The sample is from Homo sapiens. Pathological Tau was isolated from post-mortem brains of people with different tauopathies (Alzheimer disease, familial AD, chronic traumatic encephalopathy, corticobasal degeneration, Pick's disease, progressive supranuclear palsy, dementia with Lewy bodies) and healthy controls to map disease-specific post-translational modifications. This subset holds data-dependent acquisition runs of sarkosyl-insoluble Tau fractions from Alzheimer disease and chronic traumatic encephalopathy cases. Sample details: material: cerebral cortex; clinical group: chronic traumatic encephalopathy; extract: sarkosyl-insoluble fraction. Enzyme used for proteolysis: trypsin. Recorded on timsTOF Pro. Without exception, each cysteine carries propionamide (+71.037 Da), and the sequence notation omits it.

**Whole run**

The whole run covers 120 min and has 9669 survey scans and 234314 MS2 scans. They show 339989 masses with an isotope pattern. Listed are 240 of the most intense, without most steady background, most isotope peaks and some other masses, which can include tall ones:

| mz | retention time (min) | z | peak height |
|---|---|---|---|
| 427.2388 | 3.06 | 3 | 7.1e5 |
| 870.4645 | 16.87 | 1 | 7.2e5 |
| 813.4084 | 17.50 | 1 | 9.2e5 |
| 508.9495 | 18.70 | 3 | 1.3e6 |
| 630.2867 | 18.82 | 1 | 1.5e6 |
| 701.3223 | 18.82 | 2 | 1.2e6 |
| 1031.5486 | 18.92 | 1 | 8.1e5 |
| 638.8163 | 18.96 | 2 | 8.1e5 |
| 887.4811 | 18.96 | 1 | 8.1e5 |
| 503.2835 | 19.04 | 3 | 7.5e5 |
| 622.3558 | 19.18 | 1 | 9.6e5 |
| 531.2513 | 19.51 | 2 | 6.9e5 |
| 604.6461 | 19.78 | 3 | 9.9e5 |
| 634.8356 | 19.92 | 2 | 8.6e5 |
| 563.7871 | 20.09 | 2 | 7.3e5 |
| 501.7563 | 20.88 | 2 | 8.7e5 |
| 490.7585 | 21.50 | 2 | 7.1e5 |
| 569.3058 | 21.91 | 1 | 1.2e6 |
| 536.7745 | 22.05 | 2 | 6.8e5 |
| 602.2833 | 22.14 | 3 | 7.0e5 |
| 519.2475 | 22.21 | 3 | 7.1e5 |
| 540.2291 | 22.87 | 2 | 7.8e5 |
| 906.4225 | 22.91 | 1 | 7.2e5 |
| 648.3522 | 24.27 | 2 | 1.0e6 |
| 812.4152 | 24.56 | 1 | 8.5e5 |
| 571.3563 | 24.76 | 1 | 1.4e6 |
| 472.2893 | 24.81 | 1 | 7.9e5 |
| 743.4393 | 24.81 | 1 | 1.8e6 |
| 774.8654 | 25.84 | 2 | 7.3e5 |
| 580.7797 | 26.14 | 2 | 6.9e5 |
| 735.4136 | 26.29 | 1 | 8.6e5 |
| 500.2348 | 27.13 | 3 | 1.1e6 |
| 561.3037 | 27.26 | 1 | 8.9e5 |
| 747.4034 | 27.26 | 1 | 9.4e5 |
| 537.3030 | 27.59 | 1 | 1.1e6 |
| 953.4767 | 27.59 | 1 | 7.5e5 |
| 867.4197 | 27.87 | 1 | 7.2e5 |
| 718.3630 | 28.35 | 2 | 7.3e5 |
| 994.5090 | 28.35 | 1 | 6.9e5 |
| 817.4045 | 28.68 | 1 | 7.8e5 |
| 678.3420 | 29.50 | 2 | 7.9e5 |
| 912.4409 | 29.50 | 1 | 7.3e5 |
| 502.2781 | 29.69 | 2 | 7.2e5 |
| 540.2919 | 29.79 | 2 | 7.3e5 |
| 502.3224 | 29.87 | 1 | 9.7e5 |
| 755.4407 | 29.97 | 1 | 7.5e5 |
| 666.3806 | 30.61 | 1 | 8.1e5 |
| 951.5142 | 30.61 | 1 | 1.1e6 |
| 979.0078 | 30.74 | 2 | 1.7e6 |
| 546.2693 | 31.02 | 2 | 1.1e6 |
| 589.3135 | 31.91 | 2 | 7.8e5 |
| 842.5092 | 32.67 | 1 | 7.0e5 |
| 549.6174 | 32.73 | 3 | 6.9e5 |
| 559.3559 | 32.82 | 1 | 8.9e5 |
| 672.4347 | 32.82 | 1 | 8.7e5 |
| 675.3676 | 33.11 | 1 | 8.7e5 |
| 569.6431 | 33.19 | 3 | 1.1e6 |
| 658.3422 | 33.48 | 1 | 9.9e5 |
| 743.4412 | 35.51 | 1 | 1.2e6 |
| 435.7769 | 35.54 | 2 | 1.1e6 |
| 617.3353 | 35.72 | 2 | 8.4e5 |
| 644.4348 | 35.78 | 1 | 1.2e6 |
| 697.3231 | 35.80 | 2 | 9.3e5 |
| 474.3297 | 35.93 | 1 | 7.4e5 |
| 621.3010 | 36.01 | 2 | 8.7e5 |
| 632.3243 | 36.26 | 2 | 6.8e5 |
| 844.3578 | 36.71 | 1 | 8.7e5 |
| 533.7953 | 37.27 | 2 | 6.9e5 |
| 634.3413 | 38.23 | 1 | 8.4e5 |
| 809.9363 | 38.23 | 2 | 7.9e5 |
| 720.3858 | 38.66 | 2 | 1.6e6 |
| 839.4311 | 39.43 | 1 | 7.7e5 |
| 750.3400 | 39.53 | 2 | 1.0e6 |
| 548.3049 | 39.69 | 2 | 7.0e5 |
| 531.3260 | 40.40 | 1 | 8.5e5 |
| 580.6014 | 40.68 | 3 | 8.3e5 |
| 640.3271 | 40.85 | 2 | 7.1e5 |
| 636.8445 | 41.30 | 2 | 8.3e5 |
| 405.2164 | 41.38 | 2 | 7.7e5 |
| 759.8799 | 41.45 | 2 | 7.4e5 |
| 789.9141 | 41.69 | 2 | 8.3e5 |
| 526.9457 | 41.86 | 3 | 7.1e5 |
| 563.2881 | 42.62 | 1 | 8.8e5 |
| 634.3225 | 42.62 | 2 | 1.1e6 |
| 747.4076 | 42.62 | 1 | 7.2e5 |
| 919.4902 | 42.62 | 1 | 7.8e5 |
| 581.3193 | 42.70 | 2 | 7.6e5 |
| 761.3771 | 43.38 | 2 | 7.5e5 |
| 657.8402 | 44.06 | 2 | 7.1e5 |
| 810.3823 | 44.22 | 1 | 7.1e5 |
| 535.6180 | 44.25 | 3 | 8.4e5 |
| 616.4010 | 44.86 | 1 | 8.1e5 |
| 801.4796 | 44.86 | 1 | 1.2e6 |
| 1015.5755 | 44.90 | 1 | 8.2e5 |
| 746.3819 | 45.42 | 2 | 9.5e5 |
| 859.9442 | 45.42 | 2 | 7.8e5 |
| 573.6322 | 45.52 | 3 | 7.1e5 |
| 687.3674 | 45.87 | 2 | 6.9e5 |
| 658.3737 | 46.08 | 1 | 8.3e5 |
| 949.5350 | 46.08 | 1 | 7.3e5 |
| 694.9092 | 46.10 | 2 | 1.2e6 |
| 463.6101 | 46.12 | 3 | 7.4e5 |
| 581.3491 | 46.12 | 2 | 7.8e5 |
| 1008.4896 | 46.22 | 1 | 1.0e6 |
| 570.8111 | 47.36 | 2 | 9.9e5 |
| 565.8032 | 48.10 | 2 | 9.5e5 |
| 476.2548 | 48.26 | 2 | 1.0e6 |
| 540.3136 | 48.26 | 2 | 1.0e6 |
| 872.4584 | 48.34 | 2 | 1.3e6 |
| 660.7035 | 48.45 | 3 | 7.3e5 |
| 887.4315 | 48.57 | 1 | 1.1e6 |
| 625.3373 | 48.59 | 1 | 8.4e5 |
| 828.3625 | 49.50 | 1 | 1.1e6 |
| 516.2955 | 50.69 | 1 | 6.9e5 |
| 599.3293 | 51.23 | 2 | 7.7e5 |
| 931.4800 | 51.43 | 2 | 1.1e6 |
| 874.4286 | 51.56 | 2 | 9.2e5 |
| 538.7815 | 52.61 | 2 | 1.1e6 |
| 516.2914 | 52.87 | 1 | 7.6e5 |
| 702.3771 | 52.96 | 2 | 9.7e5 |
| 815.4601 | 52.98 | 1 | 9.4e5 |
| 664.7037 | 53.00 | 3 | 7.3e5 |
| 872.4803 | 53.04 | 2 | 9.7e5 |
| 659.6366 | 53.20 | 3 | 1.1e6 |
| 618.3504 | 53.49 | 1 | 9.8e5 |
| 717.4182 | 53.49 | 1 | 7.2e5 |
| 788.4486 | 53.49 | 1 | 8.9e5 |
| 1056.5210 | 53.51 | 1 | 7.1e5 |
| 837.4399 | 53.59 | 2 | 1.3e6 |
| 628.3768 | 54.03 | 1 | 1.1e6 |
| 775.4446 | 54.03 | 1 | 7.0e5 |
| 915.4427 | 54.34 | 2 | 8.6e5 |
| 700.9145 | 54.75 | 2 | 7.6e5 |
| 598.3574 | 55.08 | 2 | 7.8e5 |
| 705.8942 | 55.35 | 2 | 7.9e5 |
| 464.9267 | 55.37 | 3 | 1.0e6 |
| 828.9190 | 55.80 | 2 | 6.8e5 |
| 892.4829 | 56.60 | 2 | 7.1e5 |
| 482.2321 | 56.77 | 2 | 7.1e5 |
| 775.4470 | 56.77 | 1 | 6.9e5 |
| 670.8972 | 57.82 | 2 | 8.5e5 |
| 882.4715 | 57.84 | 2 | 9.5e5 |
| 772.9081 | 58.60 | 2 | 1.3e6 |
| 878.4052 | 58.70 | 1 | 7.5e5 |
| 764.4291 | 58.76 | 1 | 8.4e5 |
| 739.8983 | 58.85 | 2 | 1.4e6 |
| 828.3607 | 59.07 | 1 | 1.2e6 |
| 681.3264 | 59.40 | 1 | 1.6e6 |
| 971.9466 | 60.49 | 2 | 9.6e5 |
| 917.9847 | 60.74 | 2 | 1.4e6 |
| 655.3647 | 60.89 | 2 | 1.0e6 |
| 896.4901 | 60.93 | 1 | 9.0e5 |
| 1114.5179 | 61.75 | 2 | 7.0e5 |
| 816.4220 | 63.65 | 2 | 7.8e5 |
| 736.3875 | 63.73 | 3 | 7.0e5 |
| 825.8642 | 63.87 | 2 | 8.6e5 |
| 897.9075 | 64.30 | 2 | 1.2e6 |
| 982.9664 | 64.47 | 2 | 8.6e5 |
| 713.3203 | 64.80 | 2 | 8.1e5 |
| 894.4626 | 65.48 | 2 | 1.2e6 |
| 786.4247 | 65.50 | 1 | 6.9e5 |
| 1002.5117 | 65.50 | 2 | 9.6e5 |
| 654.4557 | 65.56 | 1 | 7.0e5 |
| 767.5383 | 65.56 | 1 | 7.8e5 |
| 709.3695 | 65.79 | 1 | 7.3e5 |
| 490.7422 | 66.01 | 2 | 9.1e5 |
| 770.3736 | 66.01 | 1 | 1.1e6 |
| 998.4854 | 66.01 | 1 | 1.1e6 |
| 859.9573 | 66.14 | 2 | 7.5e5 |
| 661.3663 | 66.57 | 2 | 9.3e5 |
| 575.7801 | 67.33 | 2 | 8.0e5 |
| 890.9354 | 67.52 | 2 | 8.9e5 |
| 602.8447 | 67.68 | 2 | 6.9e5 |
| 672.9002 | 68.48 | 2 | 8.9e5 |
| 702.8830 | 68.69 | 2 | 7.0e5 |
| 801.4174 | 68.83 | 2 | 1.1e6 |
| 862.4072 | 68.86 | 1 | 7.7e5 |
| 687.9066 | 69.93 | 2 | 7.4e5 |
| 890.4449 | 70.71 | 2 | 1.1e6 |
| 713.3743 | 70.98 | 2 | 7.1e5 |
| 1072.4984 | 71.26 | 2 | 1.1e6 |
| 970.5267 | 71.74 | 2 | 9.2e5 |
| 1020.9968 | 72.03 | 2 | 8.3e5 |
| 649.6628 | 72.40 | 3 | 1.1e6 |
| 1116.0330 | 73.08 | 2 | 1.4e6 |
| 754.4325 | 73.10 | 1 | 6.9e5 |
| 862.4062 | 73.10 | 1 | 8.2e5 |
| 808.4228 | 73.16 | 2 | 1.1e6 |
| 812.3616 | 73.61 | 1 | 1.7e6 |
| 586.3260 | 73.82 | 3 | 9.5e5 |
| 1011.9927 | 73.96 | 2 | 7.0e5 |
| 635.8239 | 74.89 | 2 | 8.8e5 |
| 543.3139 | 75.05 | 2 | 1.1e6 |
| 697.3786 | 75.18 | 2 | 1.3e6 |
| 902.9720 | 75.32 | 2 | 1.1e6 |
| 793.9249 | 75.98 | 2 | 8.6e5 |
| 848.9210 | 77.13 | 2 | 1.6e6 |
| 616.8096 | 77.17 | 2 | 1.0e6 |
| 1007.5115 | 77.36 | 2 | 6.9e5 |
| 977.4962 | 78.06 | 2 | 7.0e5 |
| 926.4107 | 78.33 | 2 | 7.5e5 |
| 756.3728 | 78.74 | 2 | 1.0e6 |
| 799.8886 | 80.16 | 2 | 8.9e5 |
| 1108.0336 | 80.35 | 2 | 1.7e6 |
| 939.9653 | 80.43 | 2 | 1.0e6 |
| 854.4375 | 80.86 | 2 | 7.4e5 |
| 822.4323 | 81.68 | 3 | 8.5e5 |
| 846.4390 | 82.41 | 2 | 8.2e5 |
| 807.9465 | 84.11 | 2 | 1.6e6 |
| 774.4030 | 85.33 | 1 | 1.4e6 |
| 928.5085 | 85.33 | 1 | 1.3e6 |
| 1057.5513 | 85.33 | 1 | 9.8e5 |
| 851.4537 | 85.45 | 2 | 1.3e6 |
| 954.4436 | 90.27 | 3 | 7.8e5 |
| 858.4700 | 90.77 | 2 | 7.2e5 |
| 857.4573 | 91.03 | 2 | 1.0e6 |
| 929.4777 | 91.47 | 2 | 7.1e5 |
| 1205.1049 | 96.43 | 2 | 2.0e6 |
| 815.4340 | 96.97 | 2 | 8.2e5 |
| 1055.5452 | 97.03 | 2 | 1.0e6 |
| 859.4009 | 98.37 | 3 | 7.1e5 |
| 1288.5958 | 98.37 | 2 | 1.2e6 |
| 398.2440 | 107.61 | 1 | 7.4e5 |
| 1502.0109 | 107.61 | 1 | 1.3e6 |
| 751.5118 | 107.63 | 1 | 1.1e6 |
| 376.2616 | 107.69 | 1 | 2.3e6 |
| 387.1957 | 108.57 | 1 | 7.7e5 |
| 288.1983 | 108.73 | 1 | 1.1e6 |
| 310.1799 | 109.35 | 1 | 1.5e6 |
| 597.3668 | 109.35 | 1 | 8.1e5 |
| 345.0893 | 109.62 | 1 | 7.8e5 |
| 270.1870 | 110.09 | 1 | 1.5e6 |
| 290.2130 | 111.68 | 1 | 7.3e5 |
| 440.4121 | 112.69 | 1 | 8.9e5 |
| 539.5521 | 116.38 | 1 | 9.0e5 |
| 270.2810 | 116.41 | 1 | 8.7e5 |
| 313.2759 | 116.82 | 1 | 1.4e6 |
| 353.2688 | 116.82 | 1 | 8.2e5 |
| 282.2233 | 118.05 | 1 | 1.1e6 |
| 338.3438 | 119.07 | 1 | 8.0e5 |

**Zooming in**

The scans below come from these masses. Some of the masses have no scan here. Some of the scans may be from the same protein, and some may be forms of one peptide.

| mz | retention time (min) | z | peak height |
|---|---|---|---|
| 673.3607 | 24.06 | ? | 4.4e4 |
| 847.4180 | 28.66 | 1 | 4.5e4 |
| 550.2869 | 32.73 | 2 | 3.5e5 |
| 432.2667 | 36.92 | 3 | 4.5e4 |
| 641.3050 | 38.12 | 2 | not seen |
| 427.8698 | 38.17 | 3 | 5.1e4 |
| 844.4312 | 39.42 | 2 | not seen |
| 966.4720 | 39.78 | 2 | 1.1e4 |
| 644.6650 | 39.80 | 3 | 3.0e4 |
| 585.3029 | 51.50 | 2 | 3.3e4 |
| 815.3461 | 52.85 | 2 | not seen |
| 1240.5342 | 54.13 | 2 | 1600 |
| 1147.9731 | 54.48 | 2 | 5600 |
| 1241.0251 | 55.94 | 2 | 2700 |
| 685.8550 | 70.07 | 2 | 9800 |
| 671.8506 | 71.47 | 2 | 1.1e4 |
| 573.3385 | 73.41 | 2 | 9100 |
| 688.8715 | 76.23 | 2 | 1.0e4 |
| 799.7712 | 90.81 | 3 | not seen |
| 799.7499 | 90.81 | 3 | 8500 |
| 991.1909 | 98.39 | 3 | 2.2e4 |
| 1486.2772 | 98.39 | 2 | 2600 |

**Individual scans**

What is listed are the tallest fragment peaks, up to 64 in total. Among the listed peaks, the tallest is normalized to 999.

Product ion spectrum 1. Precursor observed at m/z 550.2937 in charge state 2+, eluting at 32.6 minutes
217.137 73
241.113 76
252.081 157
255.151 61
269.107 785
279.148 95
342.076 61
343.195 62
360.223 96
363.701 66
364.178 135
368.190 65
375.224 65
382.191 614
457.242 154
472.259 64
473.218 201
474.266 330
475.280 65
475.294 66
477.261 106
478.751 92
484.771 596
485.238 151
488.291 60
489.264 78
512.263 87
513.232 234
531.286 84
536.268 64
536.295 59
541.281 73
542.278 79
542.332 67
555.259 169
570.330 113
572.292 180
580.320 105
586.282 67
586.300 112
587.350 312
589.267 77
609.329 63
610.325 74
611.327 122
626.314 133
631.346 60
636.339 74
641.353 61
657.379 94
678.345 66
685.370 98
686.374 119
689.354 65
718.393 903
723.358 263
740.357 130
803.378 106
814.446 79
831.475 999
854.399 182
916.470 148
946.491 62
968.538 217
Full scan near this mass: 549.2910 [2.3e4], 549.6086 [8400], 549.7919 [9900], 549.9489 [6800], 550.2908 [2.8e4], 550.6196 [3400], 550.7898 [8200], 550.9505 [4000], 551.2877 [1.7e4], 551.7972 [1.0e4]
Candidates, best first:
#1 MHLMINNVK | 99%
Source protein: Dynamin-3 (DNM3, Q9UQ16)
Explained peaks: a2 (241.113) | b2 (269.107) | y3-NH3 (343.195) | y3 (360.223) | b3-H2O (364.178) | b3 (382.191) | y4-NH3 (457.242) | LMIN internal (472.259) | MINN internal (473.218) | y4 (474.266) | y8++ (484.771) | a4 (485.238) | b4 (513.232) | p-H2O++ (541.281) | y5-NH3 (570.330) | y5 (587.350) | b5 (626.314) | y6 (718.393) | b6 (740.357) | y7-NH3 (814.446) | y7 (831.475) | b7 (854.399) | y8 (968.538)

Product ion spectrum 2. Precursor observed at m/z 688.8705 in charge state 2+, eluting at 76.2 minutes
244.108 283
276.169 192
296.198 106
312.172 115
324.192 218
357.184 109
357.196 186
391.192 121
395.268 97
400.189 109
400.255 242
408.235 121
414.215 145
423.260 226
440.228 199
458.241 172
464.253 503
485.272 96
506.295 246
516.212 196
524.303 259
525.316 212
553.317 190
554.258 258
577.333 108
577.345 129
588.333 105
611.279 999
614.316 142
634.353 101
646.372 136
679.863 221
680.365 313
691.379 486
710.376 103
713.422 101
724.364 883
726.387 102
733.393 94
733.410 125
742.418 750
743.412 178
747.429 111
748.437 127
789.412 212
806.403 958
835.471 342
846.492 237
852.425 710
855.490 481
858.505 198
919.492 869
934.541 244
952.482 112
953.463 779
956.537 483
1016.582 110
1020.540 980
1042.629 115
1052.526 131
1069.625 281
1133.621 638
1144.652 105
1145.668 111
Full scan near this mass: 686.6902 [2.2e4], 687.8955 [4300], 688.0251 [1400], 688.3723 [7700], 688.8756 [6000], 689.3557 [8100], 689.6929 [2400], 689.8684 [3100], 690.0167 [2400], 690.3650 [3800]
Candidates, best first:
#1 GWLTIS[+27.9949]NIGIM[+15.9949]K | 90%
Source protein: Dynamin-3 (DNM3, Q9UQ16)
Explained peaks: b2 (244.108) | b3 (357.196) | y4-CH4SO (400.255) | b4-H2O (440.228) | b4 (458.241) | y4 (464.253) | b5-H2O (553.317) | y5 (577.333) | p-H2O++ (679.863) | p-H2O++ 13C (680.365) | y6 (691.379) | y7 (806.403) | y8-CH4SO (855.490) | y8 (919.492) | b9-H2O (952.482) | b9-NH3 (953.463) | y9-CH4SO (956.537) | y9 (1020.540) | y10-CH4SO (1069.625) | y10 (1133.621)

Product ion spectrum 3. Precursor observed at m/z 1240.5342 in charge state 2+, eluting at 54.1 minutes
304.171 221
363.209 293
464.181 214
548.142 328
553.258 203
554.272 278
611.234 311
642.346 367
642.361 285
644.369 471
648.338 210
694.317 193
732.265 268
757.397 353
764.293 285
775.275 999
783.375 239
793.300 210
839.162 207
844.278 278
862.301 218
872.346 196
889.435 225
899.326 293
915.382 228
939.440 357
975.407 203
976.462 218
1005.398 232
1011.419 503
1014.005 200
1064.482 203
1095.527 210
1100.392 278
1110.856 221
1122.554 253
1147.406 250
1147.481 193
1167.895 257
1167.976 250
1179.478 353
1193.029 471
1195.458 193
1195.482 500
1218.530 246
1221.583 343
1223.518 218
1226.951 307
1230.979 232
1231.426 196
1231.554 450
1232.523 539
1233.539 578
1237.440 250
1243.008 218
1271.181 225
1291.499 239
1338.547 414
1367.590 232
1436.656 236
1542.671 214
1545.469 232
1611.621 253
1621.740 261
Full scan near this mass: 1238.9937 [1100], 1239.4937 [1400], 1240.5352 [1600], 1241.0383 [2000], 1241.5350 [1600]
Candidates, best first:
#1 SVAENDENGQAENFSMDPQLER | 60%
#2 none of these | 40%
Source protein: Dynamin-3 (DNM3, Q9UQ16), if the peptide is right
Explained peaks: y5 (642.361) | y6 (757.397) | y20++ (1147.481) | y12 (1436.656) | y14 (1621.740)

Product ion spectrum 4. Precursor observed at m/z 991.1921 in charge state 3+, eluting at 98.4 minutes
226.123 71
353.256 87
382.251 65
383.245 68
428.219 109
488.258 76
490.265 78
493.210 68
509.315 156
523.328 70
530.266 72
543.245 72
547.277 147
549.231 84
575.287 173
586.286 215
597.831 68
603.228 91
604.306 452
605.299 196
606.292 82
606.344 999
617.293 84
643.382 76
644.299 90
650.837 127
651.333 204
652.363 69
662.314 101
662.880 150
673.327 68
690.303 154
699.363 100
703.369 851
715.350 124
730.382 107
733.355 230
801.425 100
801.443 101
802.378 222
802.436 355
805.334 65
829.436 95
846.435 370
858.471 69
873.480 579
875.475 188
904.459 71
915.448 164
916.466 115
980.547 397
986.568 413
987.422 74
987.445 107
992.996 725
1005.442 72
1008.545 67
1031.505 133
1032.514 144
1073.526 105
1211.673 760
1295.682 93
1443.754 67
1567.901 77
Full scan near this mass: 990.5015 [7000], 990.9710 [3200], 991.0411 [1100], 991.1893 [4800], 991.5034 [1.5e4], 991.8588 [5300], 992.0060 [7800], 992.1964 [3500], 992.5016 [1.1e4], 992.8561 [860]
Candidates, best first:
#1 LQDAFSALGQSCLLELPQIAVVGGQSAGK | 99%
Source protein: Dynamin-3 (DNM3, Q9UQ16)
Explained peaks: b4 (428.219) | y5 (490.265) | y6-NH3 (530.266) | y6 (547.277) | b5 (575.287) | y7-H2O (586.286) | y13-NH3++ (597.831) | y7 (604.306) | y13++ (606.344) | b6-H2O (644.299) | b6 (662.314) | y14++ (662.880) | y8 (703.369) | b7-H2O (715.350) | b7 (733.355) | y9 (802.436) | b8 (846.435) | y10 (873.480) | y11 (986.568) | b10 (1031.505) | b10 13C (1032.514) | y13 (1211.673)

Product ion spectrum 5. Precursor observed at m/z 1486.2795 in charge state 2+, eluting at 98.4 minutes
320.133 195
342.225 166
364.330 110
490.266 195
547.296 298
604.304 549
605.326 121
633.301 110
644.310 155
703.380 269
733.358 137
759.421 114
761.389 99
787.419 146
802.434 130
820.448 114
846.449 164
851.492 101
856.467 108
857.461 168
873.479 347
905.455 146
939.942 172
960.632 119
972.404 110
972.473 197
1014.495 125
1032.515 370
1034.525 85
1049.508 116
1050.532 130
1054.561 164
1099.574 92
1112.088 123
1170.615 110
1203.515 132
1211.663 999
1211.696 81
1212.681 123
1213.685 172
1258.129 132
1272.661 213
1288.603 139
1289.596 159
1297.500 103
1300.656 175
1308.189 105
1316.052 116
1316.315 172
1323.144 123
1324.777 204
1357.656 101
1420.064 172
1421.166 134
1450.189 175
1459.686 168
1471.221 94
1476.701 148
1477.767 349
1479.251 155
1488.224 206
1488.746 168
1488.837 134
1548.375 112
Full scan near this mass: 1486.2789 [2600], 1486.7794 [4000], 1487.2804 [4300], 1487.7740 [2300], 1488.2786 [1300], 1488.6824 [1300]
The same neutral mass as scan 4, in a different charge state and at about the same time. The peaks in common include that scan's b7, b8, y5, y7, y8, y9, y10 and y13.
Candidates, best first:
#1 LQDAFSALGQSCLLELPQIAVVGGQSAGK | 90%
Source protein: Dynamin-3 (DNM3, Q9UQ16)
Explained peaks: y5 (490.266) | y7 (604.304) | b6-H2O (644.310) | y8 (703.380) | b7 (733.358) | y9 (802.434) | b8 (846.449) | y10-NH3 (856.467) | y10 (873.479) | b10-NH3 (1014.495) | y21-H2O++ (1054.561) | y13 (1211.663) | y25++ (1272.661) | y26++ (1308.189) | y14 (1324.777) | p-NH3++ (1477.767)

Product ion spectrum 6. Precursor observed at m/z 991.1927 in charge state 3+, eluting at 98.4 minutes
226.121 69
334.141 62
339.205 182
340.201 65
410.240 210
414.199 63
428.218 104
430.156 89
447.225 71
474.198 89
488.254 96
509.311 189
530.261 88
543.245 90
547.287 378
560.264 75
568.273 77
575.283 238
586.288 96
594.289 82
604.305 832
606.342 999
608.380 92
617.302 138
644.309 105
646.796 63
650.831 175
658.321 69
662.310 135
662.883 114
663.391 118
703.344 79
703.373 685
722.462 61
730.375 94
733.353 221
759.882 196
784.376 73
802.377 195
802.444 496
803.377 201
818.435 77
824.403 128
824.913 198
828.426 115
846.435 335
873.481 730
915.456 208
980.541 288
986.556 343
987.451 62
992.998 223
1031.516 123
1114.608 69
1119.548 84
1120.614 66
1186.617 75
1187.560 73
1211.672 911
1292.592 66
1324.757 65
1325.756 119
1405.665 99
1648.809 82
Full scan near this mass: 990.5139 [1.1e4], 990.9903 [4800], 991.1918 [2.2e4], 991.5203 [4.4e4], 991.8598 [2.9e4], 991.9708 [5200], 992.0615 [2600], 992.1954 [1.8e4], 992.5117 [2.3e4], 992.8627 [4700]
Same precursor as scan 4 and at about the same time. Shared peaks include scan 4's y7, y8, y9, y10, y11, y13, y13++ and y14++.
Candidates, best first:
#1 LQDAFSALGQSCLLELPQIAVVGGQSAGK | 99%
Source protein: Dynamin-3 (DNM3, Q9UQ16)
Explained peaks: PQ internal (226.121) | DAF internal (334.141) | LPQ internal (339.205) | PQIA internal (410.240) | b4 (428.218) | SCLL internal (488.254) | PQIAV internal (509.311) | y6-NH3 (530.261) | y6 (547.287) | b5 (575.283) | y7-H2O (586.288) | y7 (604.305) | y13++ (606.342) | PQIAVV internal (608.380) | b6-H2O (644.309) | b6 (662.310) | y14++ (662.883) | y8 (703.373) | b7 (733.353) | y9 (802.444) | a8 (818.435) | b8-H2O (828.426) | b8 (846.435) | y10 (873.481) | y11 (986.556) | b10 (1031.516) | y12 (1114.608) | y13 (1211.672) | b12 (1292.592) | y14 (1324.757) | b13 (1405.665)

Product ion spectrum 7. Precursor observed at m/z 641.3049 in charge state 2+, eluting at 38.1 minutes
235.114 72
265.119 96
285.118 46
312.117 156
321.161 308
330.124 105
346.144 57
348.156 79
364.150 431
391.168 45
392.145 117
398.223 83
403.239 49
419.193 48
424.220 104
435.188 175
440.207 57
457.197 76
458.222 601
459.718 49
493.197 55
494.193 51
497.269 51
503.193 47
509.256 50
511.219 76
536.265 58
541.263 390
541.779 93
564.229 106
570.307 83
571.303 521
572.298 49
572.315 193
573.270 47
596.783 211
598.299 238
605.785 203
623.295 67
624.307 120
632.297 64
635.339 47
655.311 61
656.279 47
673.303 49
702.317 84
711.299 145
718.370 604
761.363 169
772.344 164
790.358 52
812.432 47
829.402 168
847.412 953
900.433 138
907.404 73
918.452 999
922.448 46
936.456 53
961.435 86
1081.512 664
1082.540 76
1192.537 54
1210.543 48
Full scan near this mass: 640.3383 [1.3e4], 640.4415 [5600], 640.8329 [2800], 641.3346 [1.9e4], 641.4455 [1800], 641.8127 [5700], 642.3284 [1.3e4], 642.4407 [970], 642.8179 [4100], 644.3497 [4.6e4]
Candidates, best first:
#1 AEYAEFLHCK | 99%
Source protein: Dynamin-3 (DNM3, Q9UQ16)
Explained peaks: y2 (321.161) | b3-H2O (346.144) | AEF internal (348.156) | b3 (364.150) | b4 (435.188) | y3-H2O (440.207) | y3 (458.222) | YAEF internal (511.219) | y8++ (541.263) | b5 (564.229) | y4 (571.303) | y9-H2O++ (596.783) | y9++ (605.785) | p-H2O++ (632.297) | b6 (711.299) | y5 (718.370) | y6-H2O (829.402) | y6 (847.412) | y7-H2O (900.433) | y7 (918.452) | b8 (961.435) | y8 (1081.512) | y9-H2O (1192.537) | y9 (1210.543)

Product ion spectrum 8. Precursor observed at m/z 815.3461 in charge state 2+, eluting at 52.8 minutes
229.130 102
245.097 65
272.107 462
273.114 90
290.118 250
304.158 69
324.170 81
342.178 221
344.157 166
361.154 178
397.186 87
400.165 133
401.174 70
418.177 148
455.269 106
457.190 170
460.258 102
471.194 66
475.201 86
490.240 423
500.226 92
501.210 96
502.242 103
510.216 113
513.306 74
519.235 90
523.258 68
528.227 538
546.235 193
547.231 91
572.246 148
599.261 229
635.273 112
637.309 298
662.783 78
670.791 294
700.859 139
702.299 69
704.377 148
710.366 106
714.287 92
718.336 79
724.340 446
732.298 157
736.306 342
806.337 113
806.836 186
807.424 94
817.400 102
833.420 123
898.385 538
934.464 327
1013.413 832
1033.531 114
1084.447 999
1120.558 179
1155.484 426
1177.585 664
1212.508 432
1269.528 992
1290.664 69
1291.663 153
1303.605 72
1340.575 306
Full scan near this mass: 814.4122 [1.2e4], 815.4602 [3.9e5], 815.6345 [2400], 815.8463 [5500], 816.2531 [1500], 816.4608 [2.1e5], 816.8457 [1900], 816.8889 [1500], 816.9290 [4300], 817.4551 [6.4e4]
Candidates, best first:
#1 DKCTDFLCSNADR | 65%
#2 none of these | 35%
Source protein: GLIPR1-like protein 2 (GLIPR1L2, Q4G1C9), if the peptide is right
Explained peaks: y2-NH3 (273.114) | y3-NH3 (344.157) | b3-H2O (400.165) | b3 (418.177) | b4-H2O (501.210) | y9-H2O++ (547.231) | b10++ (635.273) | b11++ (670.791) | y6 (736.306) | p-H2O++ (806.337) | p-NH3++ (806.836) | b9 (1155.484) | y10 (1212.508) | b10 (1269.528) | b11 (1340.575)

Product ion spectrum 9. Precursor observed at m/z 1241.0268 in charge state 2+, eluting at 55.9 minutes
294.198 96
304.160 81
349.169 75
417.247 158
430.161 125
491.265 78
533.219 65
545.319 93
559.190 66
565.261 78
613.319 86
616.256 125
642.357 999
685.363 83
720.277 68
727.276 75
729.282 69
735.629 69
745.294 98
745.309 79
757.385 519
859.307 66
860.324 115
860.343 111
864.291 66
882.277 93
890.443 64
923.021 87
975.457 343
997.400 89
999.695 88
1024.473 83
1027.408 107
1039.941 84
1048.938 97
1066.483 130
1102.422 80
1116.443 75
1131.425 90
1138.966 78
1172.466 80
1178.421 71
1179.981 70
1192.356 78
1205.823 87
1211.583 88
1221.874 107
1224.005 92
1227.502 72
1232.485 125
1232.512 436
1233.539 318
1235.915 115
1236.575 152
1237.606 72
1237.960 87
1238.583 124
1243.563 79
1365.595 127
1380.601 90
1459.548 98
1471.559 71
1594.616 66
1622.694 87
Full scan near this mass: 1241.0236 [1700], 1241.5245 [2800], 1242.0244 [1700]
Candidates, best first:
#1 SVAENDEN[+0.9840]GQAENFSMDPQLER | 85%
#2 none of these | 15%
Source protein: Dynamin-3 (DNM3, Q9UQ16)
Explained peaks: y2 (304.160) | y3 (417.247) | b6 (616.256) | y5 (642.357) | b7 (745.294) | y6 (757.385) | b8 (860.324) | y8 (975.457) | b10-H2O (1027.408) | b11 (1116.443) | y20-H2O++ (1138.966) | p-NH3++ (1232.512) | y10 (1236.575) | y11 (1365.595)

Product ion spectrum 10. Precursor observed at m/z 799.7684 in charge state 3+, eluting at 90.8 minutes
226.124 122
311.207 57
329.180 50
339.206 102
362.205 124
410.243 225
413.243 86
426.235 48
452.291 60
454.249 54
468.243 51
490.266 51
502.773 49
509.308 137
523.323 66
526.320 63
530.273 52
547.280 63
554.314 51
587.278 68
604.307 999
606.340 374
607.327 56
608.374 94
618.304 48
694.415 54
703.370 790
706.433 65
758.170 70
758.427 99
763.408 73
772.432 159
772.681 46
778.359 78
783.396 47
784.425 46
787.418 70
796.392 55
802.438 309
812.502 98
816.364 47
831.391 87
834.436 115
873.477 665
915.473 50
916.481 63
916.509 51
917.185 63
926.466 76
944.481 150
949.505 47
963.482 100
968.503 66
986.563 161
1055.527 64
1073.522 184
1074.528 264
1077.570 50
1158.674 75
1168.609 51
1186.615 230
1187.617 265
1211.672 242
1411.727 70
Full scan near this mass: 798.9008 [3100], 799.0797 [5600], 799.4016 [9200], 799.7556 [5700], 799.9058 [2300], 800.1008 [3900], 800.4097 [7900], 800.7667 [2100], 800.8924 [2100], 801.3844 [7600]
Against scan 5, the neutral mass is about 574.26 Da lighter. The peaks in common include scan 5's y5, y7, y8, y9, y10 and y13.
Candidates, best first:
#1 SALGQSCLLELPQIAVVGGQSAGK | 99%
Source protein: Dynamin-3 (DNM3, Q9UQ16)
Explained peaks: b4 (329.180) | y4 (362.205) | ELPQ internal (468.243) | y5 (490.266) | PQIAV internal (509.308) | y6 (547.280) | y7-NH3 (587.278) | y7 (604.307) | y13++ (606.340) | PQIAVV internal (608.374) | y8 (703.370) | y9-H2O (784.425) | y9 (802.438) | b8 (831.391) | y10 (873.477) | b9-H2O (926.466) | b9 (944.481) | y11 (986.563) | b10-H2O (1055.527) | b10 (1073.522) | b11-H2O (1168.609) | b11 (1186.615) | b11 13C (1187.617) | y13 (1211.672) | b13 (1411.727)

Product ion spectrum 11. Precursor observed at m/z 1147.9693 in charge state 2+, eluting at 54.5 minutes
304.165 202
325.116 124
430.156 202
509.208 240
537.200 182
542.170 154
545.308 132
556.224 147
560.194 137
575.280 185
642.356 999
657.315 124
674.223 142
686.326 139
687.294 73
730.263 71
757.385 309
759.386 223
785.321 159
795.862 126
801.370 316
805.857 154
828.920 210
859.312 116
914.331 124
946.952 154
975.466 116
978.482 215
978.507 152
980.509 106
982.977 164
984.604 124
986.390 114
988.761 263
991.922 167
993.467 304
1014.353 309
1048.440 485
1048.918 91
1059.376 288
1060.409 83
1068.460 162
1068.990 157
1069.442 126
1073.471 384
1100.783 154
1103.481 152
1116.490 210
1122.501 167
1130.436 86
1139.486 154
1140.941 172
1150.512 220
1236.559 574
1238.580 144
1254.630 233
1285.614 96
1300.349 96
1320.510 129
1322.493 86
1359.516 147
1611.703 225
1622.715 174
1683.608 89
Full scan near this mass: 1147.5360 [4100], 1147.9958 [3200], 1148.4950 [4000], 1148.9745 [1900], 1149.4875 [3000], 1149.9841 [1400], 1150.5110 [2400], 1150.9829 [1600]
Relative to scan 9, the neutral mass is about 186.12 Da lighter. Recurring here: scan 9's y2, y5, y6, y8 and y10.
Candidates, best first:
#1 AENDENGQ[+0.9840]AENFSMDPQLER | 70%
#2 AENDEN[+0.9840]GQAENFSMDPQLER | 25%
Source protein: Dynamin-3 (DNM3, Q9UQ16)
Explained peaks (first sequence): y2 (304.165) | b4 (430.156) | b5-NH3 (542.170) | y4 (545.308) | y5 (642.356) | b7 (730.263) | y6 (757.385) | b8 (859.312) | y8 (975.466) | b10 (1059.376) | p-NH3++ (1139.486) | y10 (1236.559) | b12 (1320.510) | y14 (1622.715)

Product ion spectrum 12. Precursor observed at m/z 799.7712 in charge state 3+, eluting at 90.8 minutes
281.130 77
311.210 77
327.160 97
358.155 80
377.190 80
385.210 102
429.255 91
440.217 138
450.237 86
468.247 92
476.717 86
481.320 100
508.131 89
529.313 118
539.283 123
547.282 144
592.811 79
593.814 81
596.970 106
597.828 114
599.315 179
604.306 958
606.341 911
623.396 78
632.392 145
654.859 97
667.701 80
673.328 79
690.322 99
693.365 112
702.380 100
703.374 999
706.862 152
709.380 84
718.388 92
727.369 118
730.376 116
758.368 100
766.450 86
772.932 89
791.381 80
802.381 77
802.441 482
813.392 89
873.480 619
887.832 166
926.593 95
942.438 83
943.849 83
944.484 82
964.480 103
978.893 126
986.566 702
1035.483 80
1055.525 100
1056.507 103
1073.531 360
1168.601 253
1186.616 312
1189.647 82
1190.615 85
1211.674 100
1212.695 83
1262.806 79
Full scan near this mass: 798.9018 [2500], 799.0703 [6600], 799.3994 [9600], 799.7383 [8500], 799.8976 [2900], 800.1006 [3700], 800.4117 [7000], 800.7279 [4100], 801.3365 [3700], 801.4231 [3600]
The same precursor as scan 10 and at about the same time. The peaks in common include scan 10's y6, y7, y8, y9, y10, y11, y13 and y13++.
Candidates, best first:
#1 SALGQSCLLELPQIAVVGGQSAGK | 90%
Source protein: Dynamin-3 (DNM3, Q9UQ16)
Explained peaks: b5-NH3 (440.217) | ELPQ internal (468.247) | y6 (547.282) | y13-NH3++ (597.828) | y7 (604.306) | y13++ (606.341) | y8 (703.374) | y21+++ (709.380) | y9 (802.441) | b8-H2O (813.392) | y10 (873.480) | b9 (944.484) | y11 (986.566) | b10-H2O (1055.525) | b10-NH3 (1056.507) | b10 (1073.531) | b11-H2O (1168.601) | b11 (1186.616) | y13 (1211.674)

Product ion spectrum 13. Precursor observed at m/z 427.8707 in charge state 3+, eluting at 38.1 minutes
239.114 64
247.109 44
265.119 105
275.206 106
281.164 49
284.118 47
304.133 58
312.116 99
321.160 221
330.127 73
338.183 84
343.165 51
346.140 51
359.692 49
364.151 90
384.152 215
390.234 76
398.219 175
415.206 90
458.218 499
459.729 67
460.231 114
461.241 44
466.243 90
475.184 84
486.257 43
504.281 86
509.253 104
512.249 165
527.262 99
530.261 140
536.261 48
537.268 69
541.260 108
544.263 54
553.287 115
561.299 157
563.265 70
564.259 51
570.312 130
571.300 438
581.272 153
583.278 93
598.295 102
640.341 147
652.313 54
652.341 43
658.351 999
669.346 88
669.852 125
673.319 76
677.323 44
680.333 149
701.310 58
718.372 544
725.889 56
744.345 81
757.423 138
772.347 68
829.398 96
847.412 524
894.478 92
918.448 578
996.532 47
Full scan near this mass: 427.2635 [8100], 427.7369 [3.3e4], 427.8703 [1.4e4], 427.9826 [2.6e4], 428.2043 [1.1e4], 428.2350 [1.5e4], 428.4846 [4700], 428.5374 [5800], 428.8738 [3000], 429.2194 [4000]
The same neutral mass as scan 7, in a different charge state and at about the same time. The peaks in common include that scan's b3, y2, y3, y4, y5, y6, y7 and y8++.
Candidates, best first:
#1 AEYAEFLHCK | 99%
Source protein: Dynamin-3 (DNM3, Q9UQ16)
Explained peaks: y2-NH3 (304.133) | y2 (321.160) | b3-H2O (346.140) | y5++ (359.692) | b3 (364.151) | FLH internal (398.219) | y6-H2O++ (415.206) | y3 (458.218) | y7++ (459.729) | AEFL internal (461.241) | EFLH internal (527.262) | y8++ (541.260) | y4 (571.300) | y5 (718.372) | y6-H2O (829.398) | y6 (847.412) | y7 (918.448)

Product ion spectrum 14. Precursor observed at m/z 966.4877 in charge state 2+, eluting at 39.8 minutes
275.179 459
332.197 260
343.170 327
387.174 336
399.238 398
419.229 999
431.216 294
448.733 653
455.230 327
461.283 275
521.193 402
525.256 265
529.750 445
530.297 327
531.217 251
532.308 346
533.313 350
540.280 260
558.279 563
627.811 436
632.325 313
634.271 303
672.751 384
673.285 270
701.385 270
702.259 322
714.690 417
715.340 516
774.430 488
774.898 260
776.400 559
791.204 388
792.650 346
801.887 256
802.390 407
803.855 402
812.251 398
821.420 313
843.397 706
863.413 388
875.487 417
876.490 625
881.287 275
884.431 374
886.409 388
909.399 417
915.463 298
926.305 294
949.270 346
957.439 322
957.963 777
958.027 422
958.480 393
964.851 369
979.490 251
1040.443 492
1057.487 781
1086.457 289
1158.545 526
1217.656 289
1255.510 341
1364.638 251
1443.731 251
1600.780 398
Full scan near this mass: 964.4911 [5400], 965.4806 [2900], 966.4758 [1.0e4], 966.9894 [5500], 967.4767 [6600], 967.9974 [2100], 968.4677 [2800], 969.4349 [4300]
Candidates, best first:
#1 RIEGSGDQVDTLELSGGAK | 90%
Source protein: Dynamin-3 (DNM3, Q9UQ16)
Explained peaks: y4 (332.197) | b3 (399.238) | y5 (419.229) | y6 (532.308) | b12-NH3++ (627.811) | b7 (715.340) | y8 (774.430) | b8 (843.397) | y9 (875.487) | b18-H2O++ (884.431) | p-NH3++ (957.963) | b10 (1057.487) | b11 (1158.545) | y12 (1217.656) | b15 (1600.780)

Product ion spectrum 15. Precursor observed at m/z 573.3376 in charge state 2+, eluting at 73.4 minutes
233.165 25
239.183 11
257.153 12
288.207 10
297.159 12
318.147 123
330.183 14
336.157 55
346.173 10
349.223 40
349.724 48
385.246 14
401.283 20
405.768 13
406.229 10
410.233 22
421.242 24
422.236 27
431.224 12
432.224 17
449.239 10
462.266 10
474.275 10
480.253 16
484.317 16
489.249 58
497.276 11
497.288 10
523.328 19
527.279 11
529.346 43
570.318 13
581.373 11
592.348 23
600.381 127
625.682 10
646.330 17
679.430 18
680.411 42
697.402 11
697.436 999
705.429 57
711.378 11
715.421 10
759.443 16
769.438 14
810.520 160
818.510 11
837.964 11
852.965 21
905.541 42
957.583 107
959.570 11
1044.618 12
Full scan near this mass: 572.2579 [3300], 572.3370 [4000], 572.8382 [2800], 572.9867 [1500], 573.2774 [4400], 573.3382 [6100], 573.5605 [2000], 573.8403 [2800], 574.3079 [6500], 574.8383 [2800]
Candidates, best first:
#1 TSFLPAQLLR | 99%
Source protein: Amino acid transporter heavy chain SLC3A2 (SLC3A2, P08195)
Explained peaks: y2 (288.207) | b3-H2O (318.147) | b3 (336.157) | y6++ (349.223) | y3 (401.283) | y7++ (405.768) | a4 (421.242) | b4-H2O (431.224) | b4 (449.239) | y4 (529.346) | y5 (600.381) | y6-NH3 (680.411) | y6 (697.436) | y7 (810.520) | y8 (957.583) | y9 (1044.618)

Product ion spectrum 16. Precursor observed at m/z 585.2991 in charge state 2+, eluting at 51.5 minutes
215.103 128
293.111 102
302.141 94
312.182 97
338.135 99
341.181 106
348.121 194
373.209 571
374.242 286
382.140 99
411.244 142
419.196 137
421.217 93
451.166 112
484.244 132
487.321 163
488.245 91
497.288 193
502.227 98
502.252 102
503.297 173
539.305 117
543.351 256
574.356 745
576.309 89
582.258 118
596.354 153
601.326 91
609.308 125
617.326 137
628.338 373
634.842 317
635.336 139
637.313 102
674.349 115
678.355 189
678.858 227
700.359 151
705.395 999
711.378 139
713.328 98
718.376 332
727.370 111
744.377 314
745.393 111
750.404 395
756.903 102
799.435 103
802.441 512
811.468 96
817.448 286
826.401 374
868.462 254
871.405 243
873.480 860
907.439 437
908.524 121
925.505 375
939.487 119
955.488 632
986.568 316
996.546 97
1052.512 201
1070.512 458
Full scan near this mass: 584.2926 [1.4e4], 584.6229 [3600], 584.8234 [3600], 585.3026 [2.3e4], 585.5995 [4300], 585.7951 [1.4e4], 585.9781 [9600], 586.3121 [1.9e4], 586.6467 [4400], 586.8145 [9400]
Candidates, best first:
#1 VDSYMSIINK | 99%
Source protein: Dynamin-3 (DNM3, Q9UQ16)
Explained peaks: b2 (215.103) | y3 (374.242) | SYM internal (382.140) | y4 (487.321) | y5 (574.356) | y6 (705.395) | y7 (868.462) | y8 (955.488) | y9-H2O (1052.512) | y9 (1070.512)

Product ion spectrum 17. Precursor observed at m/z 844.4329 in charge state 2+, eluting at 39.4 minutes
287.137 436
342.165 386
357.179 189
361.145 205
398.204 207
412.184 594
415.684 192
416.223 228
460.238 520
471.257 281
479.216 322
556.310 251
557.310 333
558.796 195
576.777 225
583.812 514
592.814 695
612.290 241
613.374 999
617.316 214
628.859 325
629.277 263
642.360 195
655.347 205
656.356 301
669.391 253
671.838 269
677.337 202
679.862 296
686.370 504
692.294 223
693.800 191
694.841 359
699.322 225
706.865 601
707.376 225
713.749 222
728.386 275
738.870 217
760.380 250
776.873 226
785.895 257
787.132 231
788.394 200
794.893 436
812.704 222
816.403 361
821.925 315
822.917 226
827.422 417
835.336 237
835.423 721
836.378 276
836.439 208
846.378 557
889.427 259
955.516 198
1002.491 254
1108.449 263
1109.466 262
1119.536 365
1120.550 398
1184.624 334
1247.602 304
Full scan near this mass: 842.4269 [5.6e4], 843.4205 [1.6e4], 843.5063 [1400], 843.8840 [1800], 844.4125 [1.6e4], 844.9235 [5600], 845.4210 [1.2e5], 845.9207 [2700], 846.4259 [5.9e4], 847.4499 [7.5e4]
Candidates, best first:
#1 EKPYPIAEVEQ[+0.9840]LDR | 50%
#2 VTEKDIWVQEPESK | 10%
#3 none of these | 40%
Source protein: Lon protease homolog 2, peroxisomal (LONP2, Q86WA8), if the peptide is right
Explained peaks (first sequence): y12-H2O++ (706.865) | b6 (728.386) | y6 (760.380) | p-H2O++ (835.423) | y7 (889.427)

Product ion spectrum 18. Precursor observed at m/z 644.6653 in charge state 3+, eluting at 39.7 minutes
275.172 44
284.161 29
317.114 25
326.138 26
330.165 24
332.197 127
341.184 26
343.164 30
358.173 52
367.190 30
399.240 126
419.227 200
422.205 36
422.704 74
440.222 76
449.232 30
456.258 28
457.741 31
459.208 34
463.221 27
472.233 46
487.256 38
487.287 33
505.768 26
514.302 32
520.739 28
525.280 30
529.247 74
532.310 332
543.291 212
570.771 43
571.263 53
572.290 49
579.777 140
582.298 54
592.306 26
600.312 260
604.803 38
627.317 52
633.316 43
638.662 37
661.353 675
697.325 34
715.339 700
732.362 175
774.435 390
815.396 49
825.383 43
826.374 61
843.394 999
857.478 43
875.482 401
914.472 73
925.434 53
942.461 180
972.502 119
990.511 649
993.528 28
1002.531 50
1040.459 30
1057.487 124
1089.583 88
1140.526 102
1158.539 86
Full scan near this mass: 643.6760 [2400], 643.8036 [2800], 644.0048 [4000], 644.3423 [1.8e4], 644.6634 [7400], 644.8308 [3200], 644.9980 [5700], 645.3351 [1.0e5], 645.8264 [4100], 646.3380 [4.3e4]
The same neutral mass as scan 14, in a different charge state and at about the same time. Recurring here: that scan's b8, b10, b11, y4, y5, y6, y8 and y9.
Candidates, best first:
#1 RIEGSGDQVDTLELSGGAK | 99%
Source protein: Dynamin-3 (DNM3, Q9UQ16)
Explained peaks: y3 (275.172) | DTL internal (330.165) | y4 (332.197) | DQV internal (343.164) | b7++ (358.173) | b3 (399.240) | y5 (419.227) | b8++ (422.205) | b4 (456.258) | DTLE internal (459.208) | b9-NH3++ (463.221) | y6-H2O (514.302) | b10-NH3++ (520.739) | b5-H2O (525.280) | b10++ (529.247) | y6 (532.310) | b5 (543.291) | b11-H2O++ (570.771) | b11-NH3++ (571.263) | b11++ (579.777) | b6-H2O (582.298) | b6 (600.312) | b12-H2O++ (627.317) | p-H2O+++ (638.662) | y7 (661.353) | b7-H2O (697.325) | b7 (715.339) | y8 (774.435) | b8-H2O (825.383) | b8-NH3 (826.374) | b8 (843.394) | y9-H2O (857.478) | y9 (875.482) | a9 (914.472) | b9-NH3 (925.434) | b9 (942.461) | y10-H2O (972.502) | y10 (990.511) | b10-NH3 (1040.459) | b10 (1057.487) | y11 (1089.583) | b11-H2O (1140.526) | b11 (1158.539)

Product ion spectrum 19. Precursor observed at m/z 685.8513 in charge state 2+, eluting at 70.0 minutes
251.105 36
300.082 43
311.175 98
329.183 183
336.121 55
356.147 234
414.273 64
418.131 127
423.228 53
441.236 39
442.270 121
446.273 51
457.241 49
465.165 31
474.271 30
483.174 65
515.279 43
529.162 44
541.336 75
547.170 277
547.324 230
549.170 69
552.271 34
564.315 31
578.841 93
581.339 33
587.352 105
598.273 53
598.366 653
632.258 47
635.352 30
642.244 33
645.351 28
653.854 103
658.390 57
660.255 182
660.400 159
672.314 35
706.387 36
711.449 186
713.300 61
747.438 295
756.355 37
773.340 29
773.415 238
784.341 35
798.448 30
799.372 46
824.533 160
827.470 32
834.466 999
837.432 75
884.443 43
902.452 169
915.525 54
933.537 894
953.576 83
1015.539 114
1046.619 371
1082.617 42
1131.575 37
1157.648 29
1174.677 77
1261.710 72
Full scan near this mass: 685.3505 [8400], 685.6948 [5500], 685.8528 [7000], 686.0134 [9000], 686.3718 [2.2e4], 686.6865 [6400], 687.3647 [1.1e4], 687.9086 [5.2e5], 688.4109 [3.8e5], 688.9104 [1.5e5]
Candidates, best first:
#1 [+27.9949]-EMEELIPLVNR | 85%
#2 none of these | 15%
Source protein: Dynamin-3 (DNM3, Q9UQ16)
Explained peaks: b3 (418.131) | b4-H2O (529.162) | b4 (547.170) | y5-NH3 (581.339) | y5 (598.366) | a5 (632.258) | b5-H2O (642.244) | b5 (660.255) | y6 (711.449) | b6 (773.340) | y7 (824.533) | y8 (953.576) | y9 (1082.617)

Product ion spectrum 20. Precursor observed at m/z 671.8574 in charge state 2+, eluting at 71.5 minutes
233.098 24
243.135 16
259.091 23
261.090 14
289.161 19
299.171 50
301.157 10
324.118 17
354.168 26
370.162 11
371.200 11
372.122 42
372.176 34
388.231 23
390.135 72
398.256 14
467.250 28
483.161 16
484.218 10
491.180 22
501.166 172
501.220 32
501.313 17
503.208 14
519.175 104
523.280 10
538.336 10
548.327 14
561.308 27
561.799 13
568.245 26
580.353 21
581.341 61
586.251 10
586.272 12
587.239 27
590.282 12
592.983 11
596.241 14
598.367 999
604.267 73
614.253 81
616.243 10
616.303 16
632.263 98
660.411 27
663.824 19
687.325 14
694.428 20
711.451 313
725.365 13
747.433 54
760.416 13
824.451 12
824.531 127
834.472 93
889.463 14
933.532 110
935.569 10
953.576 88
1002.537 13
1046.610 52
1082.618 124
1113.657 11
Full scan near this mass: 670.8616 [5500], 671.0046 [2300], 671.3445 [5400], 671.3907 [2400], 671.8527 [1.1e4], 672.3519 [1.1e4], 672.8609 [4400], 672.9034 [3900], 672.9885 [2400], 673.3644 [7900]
Against scan 19, this peptide measures about 27.99 Da lighter. The peaks in common include that scan's y5, y6, y7, y8 and y9. Shifted by that mass: scan 19's b3 to 390.135, b4 to 519.175, b5 to 632.263.
Candidates, best first:
#1 EMEELIPLVNR | 99%
Source protein: Dynamin-3 (DNM3, Q9UQ16)
Explained peaks: a2 (233.098) | EL internal (243.135) | EE internal (259.091) | b2 (261.090) | y2 (289.161) | EEL-H2O internal (354.168) | y3-NH3 (371.200) | b3-H2O (372.122) | EEL internal (372.176) | y3 (388.231) | b3 (390.135) | a4 (491.180) | b4-H2O (501.166) | y4 (501.313) | b4 (519.175) | y5-NH3 (581.341) | y5 (598.367) | a5 (604.267) | b5-H2O (614.253) | b5 (632.263) | y6-NH3 (694.428) | y6 (711.451) | y7 (824.531) | y8-H2O (935.569) | y8 (953.576) | y9 (1082.618)

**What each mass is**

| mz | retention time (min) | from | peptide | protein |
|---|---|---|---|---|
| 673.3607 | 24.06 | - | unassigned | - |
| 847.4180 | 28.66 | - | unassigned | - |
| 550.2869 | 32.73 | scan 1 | MHLMINNVK | DNM3 |
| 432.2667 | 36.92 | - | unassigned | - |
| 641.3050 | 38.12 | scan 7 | AEYAEFLHCK | DNM3 |
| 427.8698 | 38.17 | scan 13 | AEYAEFLHCK | DNM3 |
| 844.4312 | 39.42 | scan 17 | EKPYPIAEVEQ[+0.9840]LDR (only a guess) | LONP2, if the peptide is right |
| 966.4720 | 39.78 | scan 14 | RIEGSGDQVDTLELSGGAK | DNM3 |
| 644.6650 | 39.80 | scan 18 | RIEGSGDQVDTLELSGGAK | DNM3 |
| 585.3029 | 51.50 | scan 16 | VDSYMSIINK | DNM3 |
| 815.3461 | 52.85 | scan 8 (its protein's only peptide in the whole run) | DKCTDFLCSNADR (uncertain) | GLIPR1L2, if the peptide is right (rests on one peptide) |
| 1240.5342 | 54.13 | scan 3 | SVAENDENGQAENFSMDPQLER (uncertain) | DNM3, if the peptide is right |
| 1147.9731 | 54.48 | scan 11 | AENDENGQ[+0.9840]AENFSMDPQLER (site uncertain) | DNM3 |
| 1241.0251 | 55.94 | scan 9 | SVAENDEN[+0.9840]GQAENFSMDPQLER | DNM3 |
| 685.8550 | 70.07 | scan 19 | [+27.9949]-EMEELIPLVNR | DNM3 |
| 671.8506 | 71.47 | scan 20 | EMEELIPLVNR | DNM3 |
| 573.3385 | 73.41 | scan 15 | TSFLPAQLLR | SLC3A2 |
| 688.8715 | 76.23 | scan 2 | GWLTIS[+27.9949]NIGIM[+15.9949]K | DNM3 |
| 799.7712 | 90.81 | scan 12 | SALGQSCLLELPQIAVVGGQSAGK | DNM3 |
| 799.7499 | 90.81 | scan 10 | SALGQSCLLELPQIAVVGGQSAGK | DNM3 |
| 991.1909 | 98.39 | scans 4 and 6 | LQDAFSALGQSCLLELPQIAVVGGQSAGK | DNM3 |
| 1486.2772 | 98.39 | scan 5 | LQDAFSALGQSCLLELPQIAVVGGQSAGK | DNM3 |

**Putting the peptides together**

- Scans 1, 2, 4, 5, 6, 7, 9, 10, 11, 12, 13, 14, 16, 18, 19 and 20: 10 peptides of Dynamin-3 (DNM3, Q9UQ16). These scans cover residues 5-44, 78-87, 343-361, 530-541, 636-657, 666-675 and 686-694 of its 869 residues. Scan 3 may belong here too.